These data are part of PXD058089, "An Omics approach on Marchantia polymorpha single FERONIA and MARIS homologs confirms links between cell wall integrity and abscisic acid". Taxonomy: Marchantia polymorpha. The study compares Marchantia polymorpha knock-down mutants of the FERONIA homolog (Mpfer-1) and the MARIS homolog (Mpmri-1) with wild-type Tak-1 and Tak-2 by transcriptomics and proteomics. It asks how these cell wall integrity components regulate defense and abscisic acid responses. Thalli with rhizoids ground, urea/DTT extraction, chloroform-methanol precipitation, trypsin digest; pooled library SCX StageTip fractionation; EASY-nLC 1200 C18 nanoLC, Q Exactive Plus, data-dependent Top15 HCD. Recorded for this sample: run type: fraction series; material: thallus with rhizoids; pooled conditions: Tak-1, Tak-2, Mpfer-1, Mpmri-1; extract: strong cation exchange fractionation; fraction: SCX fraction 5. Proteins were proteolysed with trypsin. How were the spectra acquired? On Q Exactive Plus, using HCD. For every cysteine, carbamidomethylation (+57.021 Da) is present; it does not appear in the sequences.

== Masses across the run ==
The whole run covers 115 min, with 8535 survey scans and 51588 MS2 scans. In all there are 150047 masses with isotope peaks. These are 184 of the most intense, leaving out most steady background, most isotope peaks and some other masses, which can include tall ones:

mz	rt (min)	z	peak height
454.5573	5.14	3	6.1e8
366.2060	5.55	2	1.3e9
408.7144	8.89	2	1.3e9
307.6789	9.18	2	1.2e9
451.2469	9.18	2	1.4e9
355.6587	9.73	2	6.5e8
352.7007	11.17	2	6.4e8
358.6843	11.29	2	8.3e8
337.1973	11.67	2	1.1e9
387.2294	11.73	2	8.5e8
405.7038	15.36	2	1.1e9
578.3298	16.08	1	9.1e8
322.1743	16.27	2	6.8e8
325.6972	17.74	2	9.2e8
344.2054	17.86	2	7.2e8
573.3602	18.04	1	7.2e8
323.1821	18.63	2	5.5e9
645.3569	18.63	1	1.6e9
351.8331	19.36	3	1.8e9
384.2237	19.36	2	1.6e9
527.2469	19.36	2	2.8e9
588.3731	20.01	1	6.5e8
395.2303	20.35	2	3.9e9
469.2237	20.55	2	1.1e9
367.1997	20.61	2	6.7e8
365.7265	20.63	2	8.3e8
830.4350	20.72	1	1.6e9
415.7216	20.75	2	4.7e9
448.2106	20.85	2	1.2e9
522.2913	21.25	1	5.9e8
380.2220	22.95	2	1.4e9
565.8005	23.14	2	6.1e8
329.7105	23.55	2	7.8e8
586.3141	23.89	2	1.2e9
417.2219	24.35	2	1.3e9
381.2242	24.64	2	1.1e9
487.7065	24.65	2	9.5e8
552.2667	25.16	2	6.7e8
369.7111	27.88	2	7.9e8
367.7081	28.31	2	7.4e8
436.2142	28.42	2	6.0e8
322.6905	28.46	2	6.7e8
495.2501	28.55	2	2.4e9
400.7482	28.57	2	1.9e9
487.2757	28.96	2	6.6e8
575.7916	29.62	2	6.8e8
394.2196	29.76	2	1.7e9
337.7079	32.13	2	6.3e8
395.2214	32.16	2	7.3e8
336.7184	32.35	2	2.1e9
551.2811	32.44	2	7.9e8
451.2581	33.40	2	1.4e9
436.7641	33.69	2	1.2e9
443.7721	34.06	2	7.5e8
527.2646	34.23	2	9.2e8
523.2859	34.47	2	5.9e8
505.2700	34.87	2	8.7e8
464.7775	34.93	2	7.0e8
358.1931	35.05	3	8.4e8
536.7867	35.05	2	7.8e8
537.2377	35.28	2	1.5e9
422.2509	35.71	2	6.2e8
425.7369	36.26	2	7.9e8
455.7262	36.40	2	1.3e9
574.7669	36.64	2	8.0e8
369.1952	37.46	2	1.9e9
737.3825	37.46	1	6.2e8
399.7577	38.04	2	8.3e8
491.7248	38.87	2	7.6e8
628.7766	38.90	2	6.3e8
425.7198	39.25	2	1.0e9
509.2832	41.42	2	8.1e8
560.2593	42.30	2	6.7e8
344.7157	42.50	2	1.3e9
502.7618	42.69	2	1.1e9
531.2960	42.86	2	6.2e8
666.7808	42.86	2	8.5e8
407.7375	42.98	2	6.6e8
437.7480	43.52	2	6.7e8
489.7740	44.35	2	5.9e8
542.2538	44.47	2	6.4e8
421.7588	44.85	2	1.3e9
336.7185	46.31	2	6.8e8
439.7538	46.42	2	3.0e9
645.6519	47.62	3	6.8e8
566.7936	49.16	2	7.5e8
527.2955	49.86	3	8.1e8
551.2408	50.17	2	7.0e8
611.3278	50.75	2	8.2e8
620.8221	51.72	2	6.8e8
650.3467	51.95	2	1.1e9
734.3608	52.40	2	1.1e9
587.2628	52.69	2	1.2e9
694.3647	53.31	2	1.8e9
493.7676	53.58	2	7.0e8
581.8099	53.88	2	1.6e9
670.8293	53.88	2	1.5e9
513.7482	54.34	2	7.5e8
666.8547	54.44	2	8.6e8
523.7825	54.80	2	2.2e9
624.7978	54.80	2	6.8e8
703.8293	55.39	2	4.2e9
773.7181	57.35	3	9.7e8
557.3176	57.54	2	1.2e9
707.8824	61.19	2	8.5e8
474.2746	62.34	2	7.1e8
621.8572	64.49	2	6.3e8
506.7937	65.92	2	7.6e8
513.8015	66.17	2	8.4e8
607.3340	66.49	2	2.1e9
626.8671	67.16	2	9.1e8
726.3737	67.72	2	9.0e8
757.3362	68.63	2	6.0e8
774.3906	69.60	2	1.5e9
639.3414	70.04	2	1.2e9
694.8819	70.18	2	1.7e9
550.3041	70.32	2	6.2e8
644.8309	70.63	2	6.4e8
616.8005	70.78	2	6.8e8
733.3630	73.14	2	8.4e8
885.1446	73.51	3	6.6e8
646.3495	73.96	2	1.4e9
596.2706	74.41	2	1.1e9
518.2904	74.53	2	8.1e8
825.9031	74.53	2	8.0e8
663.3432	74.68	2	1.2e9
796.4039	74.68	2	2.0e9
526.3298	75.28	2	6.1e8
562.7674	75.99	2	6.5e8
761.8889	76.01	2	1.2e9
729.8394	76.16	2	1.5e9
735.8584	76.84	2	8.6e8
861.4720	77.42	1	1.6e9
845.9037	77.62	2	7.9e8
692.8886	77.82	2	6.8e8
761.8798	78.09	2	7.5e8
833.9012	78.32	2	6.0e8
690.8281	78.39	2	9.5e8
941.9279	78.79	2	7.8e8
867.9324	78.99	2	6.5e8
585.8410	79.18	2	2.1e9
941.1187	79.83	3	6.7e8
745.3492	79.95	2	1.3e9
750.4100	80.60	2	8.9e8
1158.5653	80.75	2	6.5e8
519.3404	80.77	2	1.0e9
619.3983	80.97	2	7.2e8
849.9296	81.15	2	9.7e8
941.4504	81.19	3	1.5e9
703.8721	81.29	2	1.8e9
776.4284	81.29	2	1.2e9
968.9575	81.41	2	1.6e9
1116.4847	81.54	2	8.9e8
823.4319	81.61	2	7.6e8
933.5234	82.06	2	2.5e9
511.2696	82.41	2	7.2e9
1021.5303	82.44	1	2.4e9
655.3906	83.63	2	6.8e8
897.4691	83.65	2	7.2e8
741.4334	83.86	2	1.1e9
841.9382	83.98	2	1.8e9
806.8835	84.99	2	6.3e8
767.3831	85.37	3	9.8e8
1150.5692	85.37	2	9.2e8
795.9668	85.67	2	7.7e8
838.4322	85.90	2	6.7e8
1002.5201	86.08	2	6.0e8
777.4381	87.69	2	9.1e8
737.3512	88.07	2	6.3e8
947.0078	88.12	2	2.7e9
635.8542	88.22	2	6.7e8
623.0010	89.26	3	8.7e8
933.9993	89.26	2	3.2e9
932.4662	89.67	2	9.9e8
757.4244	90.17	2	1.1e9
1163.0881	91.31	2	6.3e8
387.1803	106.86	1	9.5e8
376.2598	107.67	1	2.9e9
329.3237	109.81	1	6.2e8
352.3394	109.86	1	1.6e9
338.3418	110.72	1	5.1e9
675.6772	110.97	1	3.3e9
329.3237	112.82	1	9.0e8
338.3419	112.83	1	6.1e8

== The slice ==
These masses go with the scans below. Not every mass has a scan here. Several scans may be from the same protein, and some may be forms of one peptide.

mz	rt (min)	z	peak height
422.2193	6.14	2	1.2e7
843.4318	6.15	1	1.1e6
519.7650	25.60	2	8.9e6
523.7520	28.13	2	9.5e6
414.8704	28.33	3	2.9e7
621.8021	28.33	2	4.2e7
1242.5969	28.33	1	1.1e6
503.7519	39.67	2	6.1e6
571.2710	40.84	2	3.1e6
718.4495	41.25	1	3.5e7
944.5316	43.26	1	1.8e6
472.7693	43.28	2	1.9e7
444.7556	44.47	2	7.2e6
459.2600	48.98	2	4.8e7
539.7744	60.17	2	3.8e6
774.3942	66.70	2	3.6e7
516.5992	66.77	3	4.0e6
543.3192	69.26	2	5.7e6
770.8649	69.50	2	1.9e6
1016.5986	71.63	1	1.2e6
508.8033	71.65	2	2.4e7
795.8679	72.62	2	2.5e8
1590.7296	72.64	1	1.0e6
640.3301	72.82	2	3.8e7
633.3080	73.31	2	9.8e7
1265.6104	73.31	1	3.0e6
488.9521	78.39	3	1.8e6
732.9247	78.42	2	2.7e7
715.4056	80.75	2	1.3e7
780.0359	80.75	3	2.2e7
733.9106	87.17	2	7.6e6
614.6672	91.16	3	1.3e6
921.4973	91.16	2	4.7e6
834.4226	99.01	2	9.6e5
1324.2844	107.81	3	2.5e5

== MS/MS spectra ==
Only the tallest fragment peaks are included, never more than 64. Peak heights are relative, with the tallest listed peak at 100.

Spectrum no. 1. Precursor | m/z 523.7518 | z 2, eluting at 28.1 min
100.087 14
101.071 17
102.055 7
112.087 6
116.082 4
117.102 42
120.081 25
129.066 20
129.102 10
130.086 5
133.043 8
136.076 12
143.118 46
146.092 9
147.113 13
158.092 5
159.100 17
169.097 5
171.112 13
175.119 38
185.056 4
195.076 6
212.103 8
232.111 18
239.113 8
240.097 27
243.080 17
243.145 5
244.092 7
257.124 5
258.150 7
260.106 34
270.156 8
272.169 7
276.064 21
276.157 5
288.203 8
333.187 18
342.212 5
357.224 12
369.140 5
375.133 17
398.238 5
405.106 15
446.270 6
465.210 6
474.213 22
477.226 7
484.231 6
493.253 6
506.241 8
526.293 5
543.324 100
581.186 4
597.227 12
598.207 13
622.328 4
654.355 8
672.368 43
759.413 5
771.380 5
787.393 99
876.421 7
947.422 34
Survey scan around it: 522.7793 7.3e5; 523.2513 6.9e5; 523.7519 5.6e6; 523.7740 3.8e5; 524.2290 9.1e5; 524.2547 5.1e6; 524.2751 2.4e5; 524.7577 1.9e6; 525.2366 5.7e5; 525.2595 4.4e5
Marked peaks:
- y1, 175.119
- y3, 333.187
- y4, 446.270
- y5, 543.324
- y5^2+, 272.169
- y6, 672.368
- y7, 787.393
- y8, 947.422
- y8^2+, 474.213
- b2, 260.106
- b3, 375.133
- y1-NH3, 158.092
- y5-NH3, 526.293
- y6-H2O, 654.355
- y8-H2O^2+, 465.210
- a2, 232.111
- internal CD, 276.064
- internal CDE, 405.106
- imm E, 102.055
- imm R-NH3, 112.087
- imm C(cam), 133.043
Plausible peptides: {"VCDEPISAR": "firm, 99%"}

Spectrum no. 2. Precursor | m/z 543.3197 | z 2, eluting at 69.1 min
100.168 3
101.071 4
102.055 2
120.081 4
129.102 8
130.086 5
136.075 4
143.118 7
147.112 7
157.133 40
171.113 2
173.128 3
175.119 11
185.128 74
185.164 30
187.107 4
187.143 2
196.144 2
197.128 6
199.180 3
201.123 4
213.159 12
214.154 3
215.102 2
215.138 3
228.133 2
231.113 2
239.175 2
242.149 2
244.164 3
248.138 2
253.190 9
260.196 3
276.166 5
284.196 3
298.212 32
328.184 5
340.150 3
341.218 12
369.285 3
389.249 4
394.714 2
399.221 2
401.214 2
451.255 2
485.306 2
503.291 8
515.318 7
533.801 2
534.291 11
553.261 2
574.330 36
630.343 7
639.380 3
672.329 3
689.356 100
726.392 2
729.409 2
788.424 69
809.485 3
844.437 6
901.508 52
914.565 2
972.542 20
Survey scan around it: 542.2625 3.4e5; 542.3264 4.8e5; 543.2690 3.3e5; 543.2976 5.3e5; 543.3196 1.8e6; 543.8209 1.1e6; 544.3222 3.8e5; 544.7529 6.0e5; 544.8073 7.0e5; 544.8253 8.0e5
Marked peaks:
- y1, 175.119
- y2, 276.166
- y3, 389.249
- y4, 503.291
- y5, 574.330
- y6, 689.356
- y7, 788.424
- y7^2+, 394.714
- y8, 901.508
- y8^2+, 451.255
- y9, 972.542
- b2, 185.128
- b3, 298.212
- y6-NH3, 672.329
- a2, 157.133
- internal LV-CO, 185.164
- internal VD-CO, 187.107
- internal LT-CO, 187.143
- internal LT-H2O, 197.128
- internal LV, 213.159
- internal VD, 215.102
- internal LT, 215.138
- internal NL, 228.133
- internal ALV, 284.196
- internal LVD, 328.184
- internal ALVD, 399.221
Plausible peptides: {"LALVDANLTR": "firm, 99%"}

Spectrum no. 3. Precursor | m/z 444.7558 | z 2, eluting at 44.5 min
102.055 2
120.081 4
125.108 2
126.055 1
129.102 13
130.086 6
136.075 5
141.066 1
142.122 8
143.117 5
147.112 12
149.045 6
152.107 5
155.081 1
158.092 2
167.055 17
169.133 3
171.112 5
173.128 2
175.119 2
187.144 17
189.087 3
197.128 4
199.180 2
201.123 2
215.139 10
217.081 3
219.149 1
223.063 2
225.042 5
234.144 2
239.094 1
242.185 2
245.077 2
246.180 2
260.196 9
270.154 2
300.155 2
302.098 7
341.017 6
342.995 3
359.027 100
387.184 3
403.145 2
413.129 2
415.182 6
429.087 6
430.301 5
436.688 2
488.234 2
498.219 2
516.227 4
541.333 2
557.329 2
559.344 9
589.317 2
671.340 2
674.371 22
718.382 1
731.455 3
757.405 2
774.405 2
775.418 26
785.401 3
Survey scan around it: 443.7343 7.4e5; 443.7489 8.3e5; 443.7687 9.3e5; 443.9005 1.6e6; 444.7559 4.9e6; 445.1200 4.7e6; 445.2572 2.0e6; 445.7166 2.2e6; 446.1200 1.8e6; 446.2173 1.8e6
Marked peaks:
- y1, 147.112
- y2, 260.196
- y4, 430.301
- y5, 559.344
- y6, 674.371
- y7, 775.418
- b2, 215.139
- b5, 516.227
- y1-H2O, 129.102
- y1-NH3, 130.086
- y2-H2O, 242.185
- y5-H2O, 541.333
- y7-H2O, 757.405
- b2-H2O, 197.128
- b5-H2O, 498.219
- a2, 187.144
- a5, 488.234
- internal EGL, 300.155
- internal DEG, 302.098
- internal TDEG, 403.145
- internal DEGL, 415.182
- imm E, 102.055
Plausible peptides: {"LTDEGLIK": "firm, 99%"}

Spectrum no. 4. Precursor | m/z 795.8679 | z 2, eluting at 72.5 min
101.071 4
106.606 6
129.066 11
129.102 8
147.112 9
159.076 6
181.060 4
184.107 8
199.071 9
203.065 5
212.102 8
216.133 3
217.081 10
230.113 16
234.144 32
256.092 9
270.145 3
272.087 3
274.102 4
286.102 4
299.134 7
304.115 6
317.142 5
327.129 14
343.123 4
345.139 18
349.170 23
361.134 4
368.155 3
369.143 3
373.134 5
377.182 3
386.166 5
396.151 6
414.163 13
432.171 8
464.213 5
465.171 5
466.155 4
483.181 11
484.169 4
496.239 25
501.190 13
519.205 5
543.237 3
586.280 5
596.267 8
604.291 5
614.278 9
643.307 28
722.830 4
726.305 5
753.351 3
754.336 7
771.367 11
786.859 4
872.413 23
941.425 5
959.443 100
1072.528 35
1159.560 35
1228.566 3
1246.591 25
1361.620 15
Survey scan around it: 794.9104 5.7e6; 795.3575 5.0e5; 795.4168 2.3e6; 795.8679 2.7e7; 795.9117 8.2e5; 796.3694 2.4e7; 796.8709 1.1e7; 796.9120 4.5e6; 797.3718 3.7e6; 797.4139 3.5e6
Marked peaks:
- y1, 147.112
- y2, 234.144
- y3, 349.170
- y4, 496.239
- y5, 643.307
- y6, 771.367
- y7, 872.413
- y8, 959.443
- y9, 1072.528
- y10, 1159.560
- y11, 1246.591
- y12, 1361.620
- b2, 129.066
- b3, 230.113
- b4, 345.139
- b5, 432.171
- b6, 519.205
- y1-H2O, 129.102
- y2-H2O, 216.133
- y6-H2O, 753.351
- y6-NH3, 754.336
- y8-H2O, 941.425
- y13-H2O^2+, 722.830
- b3-H2O, 212.102
- b4-H2O, 327.129
- b5-H2O, 414.163
- b6-H2O, 501.190
- b7-H2O, 614.278
- a2, 101.071
- a4, 317.142
- parent-H2O^2+, 786.859
- internal GT, 159.076
- internal TD-H2O, 199.071
- internal DS, 203.065
- internal TD, 217.081
- internal GTD-H2O, 256.092
- internal GTD, 274.102
- internal TDS-H2O, 286.102
- internal TDS, 304.115
- internal GTDS, 361.134
- internal TQF, 377.182
- internal STQF, 464.213
Plausible peptides: {"AGTDSSISTQFFDSK": "firm, 99%"}

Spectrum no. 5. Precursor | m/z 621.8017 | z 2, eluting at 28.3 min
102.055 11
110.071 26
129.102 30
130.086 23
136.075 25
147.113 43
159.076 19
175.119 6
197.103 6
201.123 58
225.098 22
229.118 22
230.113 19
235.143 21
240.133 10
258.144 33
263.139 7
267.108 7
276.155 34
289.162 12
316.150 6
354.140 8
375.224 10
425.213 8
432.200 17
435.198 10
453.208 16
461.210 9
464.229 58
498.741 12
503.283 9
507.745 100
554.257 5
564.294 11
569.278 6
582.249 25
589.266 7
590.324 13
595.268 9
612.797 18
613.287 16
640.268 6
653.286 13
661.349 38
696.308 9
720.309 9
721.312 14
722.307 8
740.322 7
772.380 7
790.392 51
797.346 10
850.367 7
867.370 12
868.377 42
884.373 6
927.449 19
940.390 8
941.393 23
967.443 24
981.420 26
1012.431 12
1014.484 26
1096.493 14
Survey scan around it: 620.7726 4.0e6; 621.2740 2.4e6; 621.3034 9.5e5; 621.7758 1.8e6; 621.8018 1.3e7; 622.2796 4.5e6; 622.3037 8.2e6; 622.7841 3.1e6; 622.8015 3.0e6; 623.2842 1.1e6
Marked peaks:
- y1, 147.113
- y2, 276.155
- y3, 375.224
- y5, 503.283
- y7, 661.349
- y8, 790.392
- y9, 927.449
- y9^2+, 464.229
- y10, 1014.484
- y10^2+, 507.745
- y11^2+, 564.294
- b2, 229.118
- b3, 316.150
- b4, 453.208
- b5, 582.249
- b6, 653.286
- b7, 740.322
- b8, 797.346
- b9, 868.377
- b10, 967.443
- b11, 1096.493
- y1-H2O, 129.102
- y1-NH3, 130.086
- y2-H2O, 258.144
- y8-H2O, 772.380
- y10-H2O^2+, 498.741
- b4-H2O, 435.198
- b7-H2O, 722.307
- b9-H2O, 850.367
- a2, 201.123
- a4, 425.213
- a5, 554.257
- parent-H2O^2+, 612.797
- parent-NH3^2+, 613.287
- internal SH-CO, 197.103
- internal SH, 225.098
- internal HE, 267.108
- internal SHE, 354.140
- imm E, 102.055
- imm H, 110.071
Plausible peptides: {"DISHEASGAVEK": "firm, 99%"}
Another precursor seems to contribute: TGAAGYMQGDGGR (2+), giving b2 159.076, y1 175.119, b3 230.113, y3 289.162, y5 461.210, y6 589.266, y7 720.309, y9 940.390

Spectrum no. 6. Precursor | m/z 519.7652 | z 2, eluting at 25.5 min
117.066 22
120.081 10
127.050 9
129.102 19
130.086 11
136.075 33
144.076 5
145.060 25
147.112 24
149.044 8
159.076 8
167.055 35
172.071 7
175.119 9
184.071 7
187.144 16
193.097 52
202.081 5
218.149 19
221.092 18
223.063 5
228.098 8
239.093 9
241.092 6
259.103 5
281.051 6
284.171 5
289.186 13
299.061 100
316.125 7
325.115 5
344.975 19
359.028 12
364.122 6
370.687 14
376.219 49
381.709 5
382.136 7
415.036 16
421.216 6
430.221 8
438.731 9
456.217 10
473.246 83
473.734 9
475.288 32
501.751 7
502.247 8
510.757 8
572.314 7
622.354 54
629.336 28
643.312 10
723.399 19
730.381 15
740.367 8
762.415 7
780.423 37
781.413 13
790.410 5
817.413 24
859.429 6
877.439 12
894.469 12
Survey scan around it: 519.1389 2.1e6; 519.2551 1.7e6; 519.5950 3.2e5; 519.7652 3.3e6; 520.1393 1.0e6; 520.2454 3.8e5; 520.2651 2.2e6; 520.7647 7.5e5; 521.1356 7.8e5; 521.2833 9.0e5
Marked peaks:
- y1, 147.112
- y2, 218.149
- y3, 289.186
- y4, 376.219
- y5, 475.288
- y6, 622.354
- y7, 723.399
- y8, 780.423
- y9, 894.469
- b2, 145.060
- b3, 259.103
- b4, 316.125
- y1-H2O, 129.102
- y1-NH3, 130.086
- y8-H2O, 762.415
- y8-H2O^2+, 381.709
- y9-NH3, 877.439
- y9-H2O^2+, 438.731
- b2-H2O, 127.050
- b3-H2O, 241.092
- a2, 117.066
- parent-H2O^2+, 510.757
- imm F, 120.081
Plausible peptides: {"GSNGTFVSAAK": "firm, 99%"}

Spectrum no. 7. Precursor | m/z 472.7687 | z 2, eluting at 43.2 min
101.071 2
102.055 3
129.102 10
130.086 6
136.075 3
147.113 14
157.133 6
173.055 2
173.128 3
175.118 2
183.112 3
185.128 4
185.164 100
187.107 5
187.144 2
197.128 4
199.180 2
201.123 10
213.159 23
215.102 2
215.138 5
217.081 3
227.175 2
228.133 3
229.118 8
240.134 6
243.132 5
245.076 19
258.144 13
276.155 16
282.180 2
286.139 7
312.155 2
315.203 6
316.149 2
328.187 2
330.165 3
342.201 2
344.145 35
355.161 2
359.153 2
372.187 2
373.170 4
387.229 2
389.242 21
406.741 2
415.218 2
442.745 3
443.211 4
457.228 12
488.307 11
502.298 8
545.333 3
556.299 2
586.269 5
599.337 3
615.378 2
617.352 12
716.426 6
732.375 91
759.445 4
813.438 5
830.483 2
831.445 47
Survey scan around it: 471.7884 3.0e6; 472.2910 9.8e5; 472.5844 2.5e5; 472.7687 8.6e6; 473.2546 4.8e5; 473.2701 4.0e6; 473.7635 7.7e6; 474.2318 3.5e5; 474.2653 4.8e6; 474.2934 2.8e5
Marked peaks:
- y1, 147.113
- y2, 276.155
- y3, 389.242
- y4, 488.307
- y5, 617.352
- y6, 732.375
- y7, 831.445
- b2, 213.159
- b3, 328.187
- b4, 457.228
- b5, 556.299
- y1-H2O, 129.102
- y1-NH3, 130.086
- y2-H2O, 258.144
- y5-H2O, 599.337
- y7-H2O, 813.438
- a2, 185.164
- internal VD-CO, 187.107
- internal EV-CO, 201.123
- internal VD, 215.102
- internal LE-CO, 215.138
- internal DE-CO, 217.081
- internal EV, 229.118
- internal LE, 243.132
- internal DE, 245.076
- internal EVL, 342.201
- internal VDE, 344.145
- internal VDEV, 443.211
- imm E, 102.055
Plausible peptides: {"IVDEVLEK": "firm, 99%"}

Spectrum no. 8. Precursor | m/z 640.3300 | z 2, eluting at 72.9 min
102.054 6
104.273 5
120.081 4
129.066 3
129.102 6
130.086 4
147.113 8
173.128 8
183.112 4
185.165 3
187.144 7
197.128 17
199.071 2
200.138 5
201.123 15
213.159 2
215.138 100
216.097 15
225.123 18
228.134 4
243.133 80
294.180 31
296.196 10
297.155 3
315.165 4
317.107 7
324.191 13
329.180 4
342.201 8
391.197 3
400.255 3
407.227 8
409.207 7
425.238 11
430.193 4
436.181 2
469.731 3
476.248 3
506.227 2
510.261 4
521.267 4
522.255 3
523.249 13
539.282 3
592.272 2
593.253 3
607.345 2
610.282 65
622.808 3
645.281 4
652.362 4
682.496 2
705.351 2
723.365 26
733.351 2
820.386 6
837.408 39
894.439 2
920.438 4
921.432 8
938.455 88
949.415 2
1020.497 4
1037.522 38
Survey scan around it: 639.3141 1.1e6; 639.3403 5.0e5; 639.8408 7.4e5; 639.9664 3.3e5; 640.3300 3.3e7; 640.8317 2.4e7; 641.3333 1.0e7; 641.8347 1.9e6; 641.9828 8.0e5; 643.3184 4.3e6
Marked peaks:
- y1, 147.113
- y2, 294.180
- y3, 409.207
- y4, 523.249
- y5, 610.282
- y6, 723.365
- y7, 837.408
- y8, 938.455
- y8^2+, 469.731
- y9, 1037.522
- b2, 243.133
- b3, 342.201
- y1-H2O, 129.102
- y1-NH3, 130.086
- y3-H2O, 391.197
- y4-NH3, 506.227
- y5-H2O, 592.272
- y5-NH3, 593.253
- y6-H2O, 705.351
- y7-NH3, 820.386
- y8-H2O, 920.438
- y8-NH3, 921.432
- y9-NH3, 1020.497
- y9-H2O^2+, 510.261
- b2-H2O, 225.123
- b3-H2O, 324.191
- b4-H2O, 425.238
- b5-H2O, 539.282
- b6-H2O, 652.362
- a1, 102.054
- a2, 215.138
- internal VT-CO, 173.128
- internal VT-H2O, 183.112
- internal LV-CO, 185.165
- internal NI-CO, 200.138
- internal VT, 201.123
- internal LV, 213.159
- internal TN, 216.097
- internal NI, 228.134
- internal VTN-H2O, 297.155
- internal VTN, 315.165
- internal SND, 317.107
- internal TNI, 329.180
- internal ISND, 430.193
- imm F, 120.081
Plausible peptides: {"ELVTNISNDFK": "firm, 99%"}

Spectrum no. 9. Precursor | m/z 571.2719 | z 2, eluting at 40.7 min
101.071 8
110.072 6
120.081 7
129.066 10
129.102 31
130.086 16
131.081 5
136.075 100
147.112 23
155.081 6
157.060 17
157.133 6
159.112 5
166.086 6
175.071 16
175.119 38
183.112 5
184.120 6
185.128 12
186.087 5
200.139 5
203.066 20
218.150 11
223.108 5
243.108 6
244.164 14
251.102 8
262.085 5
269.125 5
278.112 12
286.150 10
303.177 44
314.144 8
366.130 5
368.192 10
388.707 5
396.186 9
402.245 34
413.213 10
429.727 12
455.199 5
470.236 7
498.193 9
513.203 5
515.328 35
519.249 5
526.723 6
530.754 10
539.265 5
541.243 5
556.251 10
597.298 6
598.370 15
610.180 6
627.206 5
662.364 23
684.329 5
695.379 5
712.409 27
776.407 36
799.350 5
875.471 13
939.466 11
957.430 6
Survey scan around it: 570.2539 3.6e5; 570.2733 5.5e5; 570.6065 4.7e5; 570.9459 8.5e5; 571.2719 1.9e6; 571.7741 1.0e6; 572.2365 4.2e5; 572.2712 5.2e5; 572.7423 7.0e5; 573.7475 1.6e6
Marked peaks:
- y1, 175.119
- y2, 303.177
- y3, 402.245
- y4, 515.328
- y5, 662.364
- y6, 776.407
- y6^2+, 388.707
- y7, 939.466
- y7^2+, 470.236
- b2, 203.066
- b3, 366.130
- b5, 627.206
- y2-NH3, 286.150
- y5-CH4SO, 598.370
- y6-CH4SO, 712.409
- y7-CH4SO, 875.471
- b5-NH3, 610.180
- a2, 175.071
- parent-CH4SO^2+, 539.265
- internal NM(+15.99), 262.085
- internal YN, 278.112
- imm Q, 101.071
- imm Y, 136.075
Plausible peptides: {"SDYNM(+15.99)LVQR": "firm, 99%"}

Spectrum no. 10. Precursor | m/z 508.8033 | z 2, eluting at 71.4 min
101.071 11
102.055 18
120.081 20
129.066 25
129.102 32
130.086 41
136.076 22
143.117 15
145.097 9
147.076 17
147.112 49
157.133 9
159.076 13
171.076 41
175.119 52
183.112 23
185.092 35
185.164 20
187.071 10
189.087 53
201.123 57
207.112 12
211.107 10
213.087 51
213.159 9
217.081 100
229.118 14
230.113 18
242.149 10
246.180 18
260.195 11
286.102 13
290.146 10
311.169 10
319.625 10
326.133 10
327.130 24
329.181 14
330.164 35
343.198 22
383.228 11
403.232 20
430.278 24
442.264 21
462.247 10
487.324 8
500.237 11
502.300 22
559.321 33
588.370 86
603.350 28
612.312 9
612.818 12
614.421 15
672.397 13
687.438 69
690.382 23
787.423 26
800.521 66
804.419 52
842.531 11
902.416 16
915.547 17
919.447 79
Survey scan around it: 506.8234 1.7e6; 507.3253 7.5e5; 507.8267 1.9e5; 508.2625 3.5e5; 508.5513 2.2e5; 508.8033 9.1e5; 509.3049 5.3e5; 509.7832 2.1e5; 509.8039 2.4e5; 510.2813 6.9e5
Marked peaks:
- y1, 147.112
- y2, 246.180
- y4, 487.324
- y5, 588.370
- y6, 687.438
- y7, 800.521
- y8, 915.547
- b2, 217.081
- b3, 330.164
- y1-H2O, 129.102
- y1-NH3, 130.086
- a2, 189.087
- internal VTQ-H2O, 311.169
- internal VTQ, 329.181
- internal TQL, 343.198
- internal LVTQ, 442.264
- imm Q, 101.071
Plausible peptides: {"TDLVTQLVK": "firm, 99%"}
Another precursor seems to contribute: EVDLEALAR (2+), giving y1 175.119, b2 229.118, y4 430.278, y5 559.321, y6 672.397, y7 787.423

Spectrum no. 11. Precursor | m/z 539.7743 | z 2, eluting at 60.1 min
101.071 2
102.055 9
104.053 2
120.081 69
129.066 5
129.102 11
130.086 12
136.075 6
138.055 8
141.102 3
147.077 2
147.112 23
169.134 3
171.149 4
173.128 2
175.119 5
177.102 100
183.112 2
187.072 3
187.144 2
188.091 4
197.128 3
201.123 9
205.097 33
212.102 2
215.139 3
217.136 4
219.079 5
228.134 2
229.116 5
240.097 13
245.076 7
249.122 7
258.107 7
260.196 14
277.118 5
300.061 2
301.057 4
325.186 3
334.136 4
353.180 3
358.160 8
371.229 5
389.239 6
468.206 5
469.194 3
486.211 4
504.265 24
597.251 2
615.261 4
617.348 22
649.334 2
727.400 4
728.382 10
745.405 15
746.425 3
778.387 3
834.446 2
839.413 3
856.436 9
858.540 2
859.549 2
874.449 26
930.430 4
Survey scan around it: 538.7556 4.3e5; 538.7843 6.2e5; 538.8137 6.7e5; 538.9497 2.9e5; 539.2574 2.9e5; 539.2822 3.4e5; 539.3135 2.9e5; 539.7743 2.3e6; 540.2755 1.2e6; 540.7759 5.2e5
Marked peaks:
- y1, 147.112
- y2, 260.196
- y3, 389.239
- y4, 504.265
- y5, 617.348
- y6, 745.405
- y7, 874.449
- b2, 205.097
- b3, 334.136
- y1-H2O, 129.102
- y1-NH3, 130.086
- y3-H2O, 371.229
- y6-H2O, 727.400
- y6-NH3, 728.382
- y7-H2O, 856.436
- a2, 177.102
- internal ID-CO, 201.123
- internal ID, 229.116
- internal EQ-H2O, 240.097
- internal DE, 245.076
- internal FE-CO, 249.122
- internal EQ, 258.107
- internal FE, 277.118
- internal IDE, 358.160
- imm Q, 101.071
- imm E, 102.055
- imm F, 120.081
Plausible peptides: {"GFEQIDEIK": "firm, 99%"}

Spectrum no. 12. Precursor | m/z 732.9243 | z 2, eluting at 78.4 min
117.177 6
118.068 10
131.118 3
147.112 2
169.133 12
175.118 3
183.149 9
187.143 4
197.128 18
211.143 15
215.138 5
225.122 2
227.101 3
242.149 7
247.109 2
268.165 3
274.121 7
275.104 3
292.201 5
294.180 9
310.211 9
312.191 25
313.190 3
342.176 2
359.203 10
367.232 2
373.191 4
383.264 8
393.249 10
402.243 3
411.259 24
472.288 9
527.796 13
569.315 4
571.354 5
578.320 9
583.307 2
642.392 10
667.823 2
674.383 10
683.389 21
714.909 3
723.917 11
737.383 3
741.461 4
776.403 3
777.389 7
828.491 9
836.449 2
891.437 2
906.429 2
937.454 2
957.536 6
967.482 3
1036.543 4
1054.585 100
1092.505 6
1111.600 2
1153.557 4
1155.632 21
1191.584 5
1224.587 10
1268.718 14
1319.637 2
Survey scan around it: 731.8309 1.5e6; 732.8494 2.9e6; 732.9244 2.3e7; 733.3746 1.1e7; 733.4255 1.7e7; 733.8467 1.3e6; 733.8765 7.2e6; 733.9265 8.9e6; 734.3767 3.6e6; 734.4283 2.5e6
Marked peaks:
- y1, 175.118
- y3, 359.203
- y4, 472.288
- y5, 571.354
- y6, 642.392
- y7, 741.461
- y8, 828.491
- y9, 957.536
- y10, 1054.585
- y10^2+, 527.796
- y11, 1155.632
- y11^2+, 578.320
- y12, 1268.718
- y13^2+, 683.389
- b2, 197.128
- b3, 310.211
- b4, 411.259
- y3-NH3, 342.176
- y11-H2O^2+, 569.315
- y13-H2O^2+, 674.383
- b3-H2O, 292.201
- b4-H2O, 393.249
- a2, 169.133
- a4, 383.264
- parent-H2O^2+, 723.917
- internal PL-CO, 183.149
- internal LT-CO, 187.143
- internal PL, 211.143
- internal LT, 215.138
- internal PE, 227.101
- internal PLT-H2O, 294.180
- internal PLT, 312.191
- internal PESVAV, 583.307
Plausible peptides: {"VPLTPESVAVLPSR": "firm, 99%"}
Another precursor seems to contribute: IQAGEMVEFASGVK (2+), giving y1 147.112, b2 242.149, y7 737.383, y8 836.449, y9 967.482, y11 1153.557, y12 1224.587

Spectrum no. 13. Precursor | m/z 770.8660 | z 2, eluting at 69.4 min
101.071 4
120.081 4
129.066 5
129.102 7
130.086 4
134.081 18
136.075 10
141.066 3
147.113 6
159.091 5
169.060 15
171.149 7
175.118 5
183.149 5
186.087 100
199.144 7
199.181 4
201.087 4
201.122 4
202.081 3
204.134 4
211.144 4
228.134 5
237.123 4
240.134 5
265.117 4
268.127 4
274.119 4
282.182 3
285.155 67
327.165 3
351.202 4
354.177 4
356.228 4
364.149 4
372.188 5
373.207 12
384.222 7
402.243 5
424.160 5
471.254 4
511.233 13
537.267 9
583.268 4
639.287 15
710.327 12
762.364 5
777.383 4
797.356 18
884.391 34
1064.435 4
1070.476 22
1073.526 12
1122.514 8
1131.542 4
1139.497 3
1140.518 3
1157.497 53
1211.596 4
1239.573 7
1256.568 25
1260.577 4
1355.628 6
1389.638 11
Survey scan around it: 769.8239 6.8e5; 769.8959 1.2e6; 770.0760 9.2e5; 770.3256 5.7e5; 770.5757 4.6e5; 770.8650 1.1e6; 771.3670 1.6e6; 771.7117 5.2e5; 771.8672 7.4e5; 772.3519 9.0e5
Marked peaks:
- y1, 147.113
- y3, 351.202
- y4, 511.233
- y6, 639.287
- y7, 710.327
- y8, 797.356
- y9, 884.391
- y10, 1070.476
- y11, 1157.497
- y12, 1256.568
- y13, 1355.628
- b2, 186.087
- b3, 285.155
- b4, 384.222
- b5, 471.254
- y1-H2O, 129.102
- y1-NH3, 130.086
- y11-H2O, 1139.497
- b2-NH3, 169.060
- b3-NH3, 268.127
- a4, 356.228
- internal AG, 129.066
- internal VV-CO, 171.149
- internal VV, 199.144
- internal QV, 228.134
- internal SW, 274.119
- imm Q, 101.071
- imm F, 120.081
- imm W, 159.091
Plausible peptides: {"GQVVSWSSAGACGFK": "firm, 99%"}

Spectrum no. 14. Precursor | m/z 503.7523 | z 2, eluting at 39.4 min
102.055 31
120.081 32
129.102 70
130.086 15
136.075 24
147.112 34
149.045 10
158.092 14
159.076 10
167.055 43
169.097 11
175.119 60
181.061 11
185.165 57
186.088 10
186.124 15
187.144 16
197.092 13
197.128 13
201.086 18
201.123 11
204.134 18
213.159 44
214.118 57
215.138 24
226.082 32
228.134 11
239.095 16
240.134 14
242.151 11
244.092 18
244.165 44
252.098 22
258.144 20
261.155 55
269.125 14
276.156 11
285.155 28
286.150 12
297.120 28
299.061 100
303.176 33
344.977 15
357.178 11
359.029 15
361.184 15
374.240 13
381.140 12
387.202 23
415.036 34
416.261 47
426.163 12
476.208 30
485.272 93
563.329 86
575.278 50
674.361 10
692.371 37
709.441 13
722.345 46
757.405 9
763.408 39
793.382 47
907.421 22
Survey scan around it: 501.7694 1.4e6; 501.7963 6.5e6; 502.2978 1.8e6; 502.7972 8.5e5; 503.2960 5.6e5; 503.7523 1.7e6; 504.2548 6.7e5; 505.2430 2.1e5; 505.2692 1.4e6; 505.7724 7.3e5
Marked peaks:
- y1, 175.119
- y3, 361.184
- y4, 476.208
- y5, 575.278
- y6, 722.345
- y7, 793.382
- y8, 907.421
- b2, 214.118
- b3, 285.155
- y1-NH3, 158.092
- b2-NH3, 197.092
- a2, 186.124
- imm F, 120.081
Plausible peptides: {"VNAFVDADR": "firm, 99%"}
Another precursor seems to contribute: ENAEFLQR (2+), giving b2 244.092, y2 303.176, y3 416.261, y4 563.329, y5 692.371, y6 763.408

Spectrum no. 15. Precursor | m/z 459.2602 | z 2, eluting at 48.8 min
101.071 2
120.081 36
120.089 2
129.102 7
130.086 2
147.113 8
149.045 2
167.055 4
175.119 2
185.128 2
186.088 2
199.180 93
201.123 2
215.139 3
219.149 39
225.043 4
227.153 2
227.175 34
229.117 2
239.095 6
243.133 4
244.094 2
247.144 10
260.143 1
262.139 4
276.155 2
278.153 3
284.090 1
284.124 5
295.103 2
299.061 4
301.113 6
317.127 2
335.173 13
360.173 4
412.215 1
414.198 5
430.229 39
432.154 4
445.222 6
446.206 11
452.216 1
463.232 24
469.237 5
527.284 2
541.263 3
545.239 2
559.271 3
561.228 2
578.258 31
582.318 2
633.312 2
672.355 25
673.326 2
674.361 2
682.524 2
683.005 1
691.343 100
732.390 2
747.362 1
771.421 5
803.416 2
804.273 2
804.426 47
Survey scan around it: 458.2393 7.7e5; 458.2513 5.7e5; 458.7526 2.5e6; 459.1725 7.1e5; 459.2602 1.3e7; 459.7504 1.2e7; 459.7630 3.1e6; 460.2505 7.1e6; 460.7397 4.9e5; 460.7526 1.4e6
Marked peaks:
- y1, 147.113
- y2, 278.153
- y3, 335.173
- y4, 463.232
- y5, 578.258
- y6, 691.343
- y7, 804.426
- b2, 227.175
- y1-H2O, 129.102
- y1-NH3, 130.086
- y2-H2O, 260.143
- y4-H2O, 445.222
- y4-NH3, 446.206
- y5-NH3, 561.228
- y6-H2O, 673.326
- a2, 199.180
- internal QG, 186.088
- internal ID-CO, 201.123
- internal ID, 229.117
- internal DQ, 244.094
- internal DQG, 301.113
- internal QGM, 317.127
- internal IDQG, 414.198
- internal DQGM, 432.154
- imm Q, 101.071
Plausible peptides: {"ILIDQGMK": "firm, 99%"}

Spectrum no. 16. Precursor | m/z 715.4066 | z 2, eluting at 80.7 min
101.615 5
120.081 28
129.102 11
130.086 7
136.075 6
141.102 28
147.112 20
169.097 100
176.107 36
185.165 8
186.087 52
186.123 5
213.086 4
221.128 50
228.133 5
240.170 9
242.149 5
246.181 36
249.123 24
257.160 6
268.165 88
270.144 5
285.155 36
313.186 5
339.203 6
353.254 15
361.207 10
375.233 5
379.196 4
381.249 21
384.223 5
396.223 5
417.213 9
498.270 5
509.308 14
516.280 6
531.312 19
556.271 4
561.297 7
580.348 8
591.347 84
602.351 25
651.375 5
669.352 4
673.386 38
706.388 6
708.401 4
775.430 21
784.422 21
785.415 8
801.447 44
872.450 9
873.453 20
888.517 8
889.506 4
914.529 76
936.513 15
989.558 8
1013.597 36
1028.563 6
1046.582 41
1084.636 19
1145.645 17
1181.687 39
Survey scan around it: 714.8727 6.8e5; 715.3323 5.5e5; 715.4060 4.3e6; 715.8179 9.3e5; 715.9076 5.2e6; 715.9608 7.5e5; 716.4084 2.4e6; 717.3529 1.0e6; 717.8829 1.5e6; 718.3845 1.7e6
Marked peaks:
- y1, 147.112
- y2, 246.181
- y3, 361.207
- y5, 531.312
- y6, 602.351
- y7, 673.386
- y8, 801.447
- y9, 914.529
- y10, 1013.597
- y11, 1084.636
- y12, 1181.687
- y12^2+, 591.347
- b2, 249.123
- b4, 417.213
- b5, 516.280
- y1-H2O, 129.102
- y1-NH3, 130.086
- y8-NH3, 784.422
- b5-H2O, 498.270
- a2, 221.128
- internal PA-CO, 141.102
- internal PA, 169.097
- internal IQ, 242.149
- internal PAV, 268.165
- internal TPA, 270.144
- internal IQA, 313.186
- internal PAVI, 381.249
- internal IQAA, 384.223
- internal PAVIQ, 509.308
- internal PAVIQA, 580.348
- imm F, 120.081
Plausible peptides: {"FTPAVIQAAGLDVK": "firm, 99%"}

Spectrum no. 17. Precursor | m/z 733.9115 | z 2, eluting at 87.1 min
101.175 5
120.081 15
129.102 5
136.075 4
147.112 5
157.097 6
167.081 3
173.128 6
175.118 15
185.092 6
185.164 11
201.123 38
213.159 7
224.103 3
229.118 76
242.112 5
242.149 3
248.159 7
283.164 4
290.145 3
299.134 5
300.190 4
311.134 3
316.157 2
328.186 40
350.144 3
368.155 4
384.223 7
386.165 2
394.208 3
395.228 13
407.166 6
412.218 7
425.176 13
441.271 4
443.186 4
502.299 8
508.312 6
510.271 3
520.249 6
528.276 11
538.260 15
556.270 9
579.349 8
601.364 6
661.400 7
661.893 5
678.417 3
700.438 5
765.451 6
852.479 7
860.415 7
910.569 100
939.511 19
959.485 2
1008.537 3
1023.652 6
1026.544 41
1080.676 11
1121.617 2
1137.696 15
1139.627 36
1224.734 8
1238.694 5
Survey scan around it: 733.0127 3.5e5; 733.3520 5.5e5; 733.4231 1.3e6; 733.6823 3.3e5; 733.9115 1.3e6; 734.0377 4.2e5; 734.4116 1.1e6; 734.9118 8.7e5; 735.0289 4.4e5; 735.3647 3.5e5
Marked peaks:
- y1, 147.112
- y2, 248.159
- y3, 395.228
- y4, 508.312
- y5, 579.349
- y6, 678.417
- y7, 765.451
- y8, 852.479
- y9, 939.511
- y10, 1026.544
- y11, 1139.627
- y12, 1238.694
- b2, 229.118
- b3, 328.186
- b4, 441.271
- y1-H2O, 129.102
- y10-H2O, 1008.537
- y11-H2O, 1121.617
- a2, 201.123
- a3, 300.190
- internal LV-CO, 185.164
- internal LV, 213.159
- imm F, 120.081
Plausible peptides: {"DLVLSSSSVALFTK": "firm, 99%"}

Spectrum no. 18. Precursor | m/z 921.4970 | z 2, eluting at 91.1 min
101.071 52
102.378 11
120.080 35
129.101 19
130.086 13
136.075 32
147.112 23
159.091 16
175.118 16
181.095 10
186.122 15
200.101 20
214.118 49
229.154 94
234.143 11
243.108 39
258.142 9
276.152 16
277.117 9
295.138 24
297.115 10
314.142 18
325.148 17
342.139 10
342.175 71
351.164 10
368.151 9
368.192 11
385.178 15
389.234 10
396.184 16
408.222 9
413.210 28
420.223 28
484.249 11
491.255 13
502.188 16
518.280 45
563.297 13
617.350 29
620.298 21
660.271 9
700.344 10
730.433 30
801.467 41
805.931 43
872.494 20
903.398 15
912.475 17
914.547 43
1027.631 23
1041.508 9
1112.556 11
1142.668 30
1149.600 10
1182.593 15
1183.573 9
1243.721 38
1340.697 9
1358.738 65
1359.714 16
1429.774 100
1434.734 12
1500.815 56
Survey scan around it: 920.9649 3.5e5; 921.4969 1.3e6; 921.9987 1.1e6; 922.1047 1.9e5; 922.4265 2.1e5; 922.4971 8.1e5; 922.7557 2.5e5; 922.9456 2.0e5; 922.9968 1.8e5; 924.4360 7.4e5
Marked peaks:
- y1, 147.112
- y2, 276.152
- y3, 389.234
- y4, 518.280
- y5, 617.350
- y6, 730.433
- y7, 801.467
- y8, 914.547
- y9, 1027.631
- y10, 1142.668
- y11, 1243.721
- y12, 1358.738
- y13, 1429.774
- y14, 1500.815
- b2, 214.118
- b3, 342.175
- b4, 413.210
- b5, 484.249
- b10, 1041.508
- b11, 1112.556
- y1-H2O, 129.101
- y1-NH3, 130.086
- y2-H2O, 258.142
- y15-H2O^2+, 805.931
- b3-NH3, 325.148
- b4-NH3, 396.184
- a2, 186.122
- parent-H2O^2+, 912.475
- internal QA, 200.101
- internal NQ, 243.108
- internal NQA, 314.142
- imm Q, 101.071
Plausible peptides: {"VNQAADTDILALVEIEK": "firm, 99%"}

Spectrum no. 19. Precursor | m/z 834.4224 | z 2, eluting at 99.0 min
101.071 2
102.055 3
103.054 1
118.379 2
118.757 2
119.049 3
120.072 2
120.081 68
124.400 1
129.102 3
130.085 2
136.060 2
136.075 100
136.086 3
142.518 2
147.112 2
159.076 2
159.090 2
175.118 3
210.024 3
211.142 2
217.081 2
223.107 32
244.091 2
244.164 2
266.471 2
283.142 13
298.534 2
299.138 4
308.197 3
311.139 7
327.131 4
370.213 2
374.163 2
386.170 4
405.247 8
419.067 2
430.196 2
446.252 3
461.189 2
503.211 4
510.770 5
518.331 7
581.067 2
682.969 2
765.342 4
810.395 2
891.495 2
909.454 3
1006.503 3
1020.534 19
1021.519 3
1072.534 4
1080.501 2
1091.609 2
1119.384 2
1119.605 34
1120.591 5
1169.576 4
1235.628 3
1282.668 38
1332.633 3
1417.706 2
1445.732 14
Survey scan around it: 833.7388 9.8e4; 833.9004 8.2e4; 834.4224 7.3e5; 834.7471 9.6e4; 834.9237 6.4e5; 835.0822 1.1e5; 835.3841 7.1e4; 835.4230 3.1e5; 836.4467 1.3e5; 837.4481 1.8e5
Marked peaks:
- y2, 223.107
- y3, 386.170
- b2, 211.142
- b3, 308.197
- b4, 405.247
- b5, 518.331
- b8, 891.495
- b9, 1020.534
- b10, 1119.605
- b11, 1282.668
- b12, 1445.732
- a10, 1091.609
- internal YF-CO, 283.142
- internal YY-CO, 299.138
- internal YF, 311.139
- internal YY, 327.131
- internal PFEE, 503.211
- internal PFEEVY, 765.342
- imm E, 102.055
- imm F, 120.081
- imm Y, 136.075
Plausible peptides: {"IPPPIPFEEVYYFG": "firm, 99%"}

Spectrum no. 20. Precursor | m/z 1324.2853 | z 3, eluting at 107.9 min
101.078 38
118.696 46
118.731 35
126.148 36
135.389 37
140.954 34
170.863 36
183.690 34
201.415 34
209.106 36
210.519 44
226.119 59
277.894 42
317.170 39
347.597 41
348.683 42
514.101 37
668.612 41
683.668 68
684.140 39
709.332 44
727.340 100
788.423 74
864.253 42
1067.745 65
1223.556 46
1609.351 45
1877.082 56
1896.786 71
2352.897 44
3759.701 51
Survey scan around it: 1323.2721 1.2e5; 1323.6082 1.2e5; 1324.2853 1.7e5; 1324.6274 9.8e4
Marked peaks: -
Plausible peptides: no peptide assigned

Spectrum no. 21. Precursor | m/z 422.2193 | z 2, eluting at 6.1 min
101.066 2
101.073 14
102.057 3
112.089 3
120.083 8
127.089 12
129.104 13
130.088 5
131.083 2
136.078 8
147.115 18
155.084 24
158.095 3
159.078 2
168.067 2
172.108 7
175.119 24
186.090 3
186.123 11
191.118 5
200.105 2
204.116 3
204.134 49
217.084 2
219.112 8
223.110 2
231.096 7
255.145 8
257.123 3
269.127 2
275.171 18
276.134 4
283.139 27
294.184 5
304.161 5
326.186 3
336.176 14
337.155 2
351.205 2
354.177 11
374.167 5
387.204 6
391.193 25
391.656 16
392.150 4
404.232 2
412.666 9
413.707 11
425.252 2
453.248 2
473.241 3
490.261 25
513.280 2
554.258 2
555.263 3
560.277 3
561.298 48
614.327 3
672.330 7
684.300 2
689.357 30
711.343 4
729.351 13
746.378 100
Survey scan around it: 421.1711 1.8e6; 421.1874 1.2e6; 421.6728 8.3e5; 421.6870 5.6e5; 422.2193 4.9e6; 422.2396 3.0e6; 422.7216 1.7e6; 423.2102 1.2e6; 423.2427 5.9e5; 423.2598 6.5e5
Marked peaks:
- y1, 175.119
- y2, 304.161
- y3, 391.193
- y4, 490.261
- y5, 561.298
- y6, 689.357
- y7, 746.378
- b2, 155.084
- b3, 283.139
- b4, 354.177
- b5, 453.248
- y1-NH3, 158.095
- y3-NH3, 374.167
- y6-NH3, 672.330
- y6-H2O^2+, 336.176
- y7-NH3, 729.351
- a2, 127.089
- a3, 255.145
- a5, 425.252
- parent-NH3^2+, 413.707
- internal GQA, 257.123
Plausible peptides: {"PGQAVSER": "firm, 99%"}

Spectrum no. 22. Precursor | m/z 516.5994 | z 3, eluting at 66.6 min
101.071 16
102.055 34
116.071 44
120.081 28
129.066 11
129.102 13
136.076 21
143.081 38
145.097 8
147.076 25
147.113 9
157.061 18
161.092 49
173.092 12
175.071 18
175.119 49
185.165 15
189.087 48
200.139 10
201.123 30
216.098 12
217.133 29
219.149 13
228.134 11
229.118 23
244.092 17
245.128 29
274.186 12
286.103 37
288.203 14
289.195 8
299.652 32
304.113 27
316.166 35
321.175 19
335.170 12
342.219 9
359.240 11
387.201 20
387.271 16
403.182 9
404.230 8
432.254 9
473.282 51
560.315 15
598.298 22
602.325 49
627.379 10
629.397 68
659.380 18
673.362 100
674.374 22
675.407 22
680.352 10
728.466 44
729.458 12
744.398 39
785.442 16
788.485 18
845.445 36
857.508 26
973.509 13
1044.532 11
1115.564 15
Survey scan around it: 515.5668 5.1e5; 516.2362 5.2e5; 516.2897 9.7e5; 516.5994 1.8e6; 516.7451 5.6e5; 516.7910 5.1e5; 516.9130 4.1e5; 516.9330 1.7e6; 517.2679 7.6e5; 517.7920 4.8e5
Marked peaks:
- y1, 175.119
- y2, 288.203
- y3, 359.240
- y4, 473.282
- y5, 602.325
- y6, 673.362
- y7, 744.398
- y8, 845.445
- y9, 973.509
- y10, 1044.532
- y13^2+, 680.352
- b2, 189.087
- a2, 161.092
- internal PFA, 316.166
- internal PFAA, 387.201
- imm Q, 101.071
- imm E, 102.055
- imm F, 120.081
Plausible peptides: {"STPFAAQTAAENAIR": "firm, 99%"}

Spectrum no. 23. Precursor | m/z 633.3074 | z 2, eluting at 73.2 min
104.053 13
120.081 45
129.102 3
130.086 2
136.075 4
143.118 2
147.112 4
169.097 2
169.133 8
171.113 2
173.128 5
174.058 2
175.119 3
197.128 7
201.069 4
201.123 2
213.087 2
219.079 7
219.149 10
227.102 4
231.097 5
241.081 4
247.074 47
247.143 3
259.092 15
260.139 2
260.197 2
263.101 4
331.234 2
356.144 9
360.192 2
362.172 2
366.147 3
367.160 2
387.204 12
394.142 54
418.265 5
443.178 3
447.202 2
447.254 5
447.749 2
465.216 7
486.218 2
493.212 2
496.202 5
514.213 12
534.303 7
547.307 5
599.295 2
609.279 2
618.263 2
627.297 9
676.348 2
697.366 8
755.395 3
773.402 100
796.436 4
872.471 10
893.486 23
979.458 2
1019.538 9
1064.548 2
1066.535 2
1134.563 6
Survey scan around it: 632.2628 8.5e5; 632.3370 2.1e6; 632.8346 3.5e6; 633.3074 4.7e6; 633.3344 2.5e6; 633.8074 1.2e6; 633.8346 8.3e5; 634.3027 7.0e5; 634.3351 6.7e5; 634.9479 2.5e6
Marked peaks:
- y1, 147.112
- y2, 260.197
- y3, 331.234
- y4, 418.265
- y5, 547.307
- y6, 676.348
- y7, 773.402
- y7^2+, 387.204
- y8, 872.471
- y9, 1019.538
- y10, 1134.563
- b2, 247.074
- b3, 394.142
- b4, 493.212
- y1-H2O, 129.102
- y1-NH3, 130.086
- y7-H2O, 755.395
- a2, 219.079
- a3, 366.147
- a4, 465.216
- internal VP-CO, 169.133
- internal VP, 197.128
- internal FV-CO, 219.149
- internal PE, 227.102
- internal FV, 247.143
- internal DF, 263.101
- internal PEE, 356.144
- internal DFV, 362.172
- internal PEES, 443.178
- internal PEESA, 514.213
- internal PEESAI, 627.297
- imm M, 104.053
- imm F, 120.081
Plausible peptides: {"MDFVPEESAIK": "firm, 99%"}
Another precursor seems to contribute: EEIPVYPVYR (2+), giving y1 175.119, b2 259.092, y4 534.303, y5 697.366, y6 796.436, y7 893.486

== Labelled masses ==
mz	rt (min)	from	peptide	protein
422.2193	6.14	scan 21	PGQAVSER	Aminotransferase class I/classII large domain-containing protein (A0A176VR21)
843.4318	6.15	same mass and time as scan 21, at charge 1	PGQAVSER	Aminotransferase class I/classII large domain-containing protein (A0A176VR21)
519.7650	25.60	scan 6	GSNGTFVSAAK	Aminotransferase class I/classII large domain-containing protein (A0A176VR21)
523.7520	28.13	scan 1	VCDEPISAR	Aminotransferase class I/classII large domain-containing protein (A0A176VR21)
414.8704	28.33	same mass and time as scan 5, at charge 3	DISHEASGAVEK	Aminotransferase class I/classII large domain-containing protein (A0A176VR21)
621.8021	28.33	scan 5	DISHEASGAVEK	Aminotransferase class I/classII large domain-containing protein (A0A176VR21)
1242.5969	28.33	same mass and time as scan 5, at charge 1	DISHEASGAVEK	Aminotransferase class I/classII large domain-containing protein (A0A176VR21)
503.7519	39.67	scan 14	VNAFVDADR	Peroxidase (A0A176W7I4)
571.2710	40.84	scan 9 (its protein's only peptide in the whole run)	SDYNM(+15.99)LVQR	BTB domain-containing protein (A0A176W250) (rests on one peptide)
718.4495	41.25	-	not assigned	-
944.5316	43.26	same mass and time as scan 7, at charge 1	IVDEVLEK	Aminotransferase class I/classII large domain-containing protein (A0A176VR21)
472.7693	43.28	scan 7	IVDEVLEK	Aminotransferase class I/classII large domain-containing protein (A0A176VR21)
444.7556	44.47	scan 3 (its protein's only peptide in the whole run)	LTDEGLIK	F-box/LRR-repeat protein 15-like leucin rich repeat domain-containing protein (A0AAF6AVP7) (rests on one peptide)
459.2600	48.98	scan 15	ILIDQGMK	rps11
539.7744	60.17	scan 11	GFEQIDEIK	Peroxidase (A0A176W7I4)
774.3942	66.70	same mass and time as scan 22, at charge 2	STPFAAQTAAENAIR	rps11
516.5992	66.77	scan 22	STPFAAQTAAENAIR	rps11
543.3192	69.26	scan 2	LALVDANLTR	Aminotransferase class I/classII large domain-containing protein (A0A176VR21)
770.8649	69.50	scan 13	GQVVSWSSAGACGFK	rps11
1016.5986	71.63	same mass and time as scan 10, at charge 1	TDLVTQLVK	Aminotransferase class I/classII large domain-containing protein (A0A176VR21)
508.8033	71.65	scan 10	TDLVTQLVK	Aminotransferase class I/classII large domain-containing protein (A0A176VR21)
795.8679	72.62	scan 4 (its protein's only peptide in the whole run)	AGTDSSISTQFFDSK	PLAT domain-containing protein (A0A176VC70) (rests on one peptide)
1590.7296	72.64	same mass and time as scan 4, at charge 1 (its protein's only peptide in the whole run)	AGTDSSISTQFFDSK	PLAT domain-containing protein (A0A176VC70) (rests on one peptide)
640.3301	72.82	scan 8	ELVTNISNDFK	Aminotransferase class I/classII large domain-containing protein (A0A176VR21)
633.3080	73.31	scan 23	MDFVPEESAIK	40S ribosomal protein S17 (A0A176WPF4)
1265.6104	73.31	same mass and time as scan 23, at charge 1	MDFVPEESAIK	40S ribosomal protein S17 (A0A176WPF4)
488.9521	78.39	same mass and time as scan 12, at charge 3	VPLTPESVAVLPSR	Aminotransferase class I/classII large domain-containing protein (A0A176VR21)
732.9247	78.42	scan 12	VPLTPESVAVLPSR	Aminotransferase class I/classII large domain-containing protein (A0A176VR21)
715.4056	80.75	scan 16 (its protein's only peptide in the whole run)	FTPAVIQAAGLDVK	Sugar phosphate transporter domain-containing protein (A0A2R6WJS8) (rests on one peptide)
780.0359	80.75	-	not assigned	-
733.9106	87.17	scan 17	DLVLSSSSVALFTK	Aminotransferase class I/classII large domain-containing protein (A0A176VR21)
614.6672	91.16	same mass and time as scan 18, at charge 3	VNQAADTDILALVEIEK	Aminotransferase class I/classII large domain-containing protein (A0A176VR21)
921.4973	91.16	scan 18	VNQAADTDILALVEIEK	Aminotransferase class I/classII large domain-containing protein (A0A176VR21)
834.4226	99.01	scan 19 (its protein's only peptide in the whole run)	IPPPIPFEEVYYFG	folate gamma-glutamyl hydrolase (A0AAF6BHY4) (rests on one peptide)
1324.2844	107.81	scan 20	not assigned	-

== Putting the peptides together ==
- Scans 1, 2, 5, 6, 7, 8, 10, 12, 17, 18 and 21: 11 peptides of Aminotransferase class I/classII large domain-containing protein (AXG93_496s1190, A0A176VR21). These scans cover residues 283-290, 307-323, 336-344, 446-459, 474-483, 522-530, 760-773, 790-800, 808-818, 823-830 and 1012-1023 of its 1081 residues.
- Scans 11 and 14: 2 peptides of Peroxidase (AXG93_115s1210, A0A176W7I4). These scans cover residues 47-55 and 101-109 of its 325 residues.
- Scans 13, 15 and 22: 3 peptides of Small ribosomal subunit protein uS11c (rps11, P06364). These scans cover residues 40-54 and 59-81 of its 130 residues.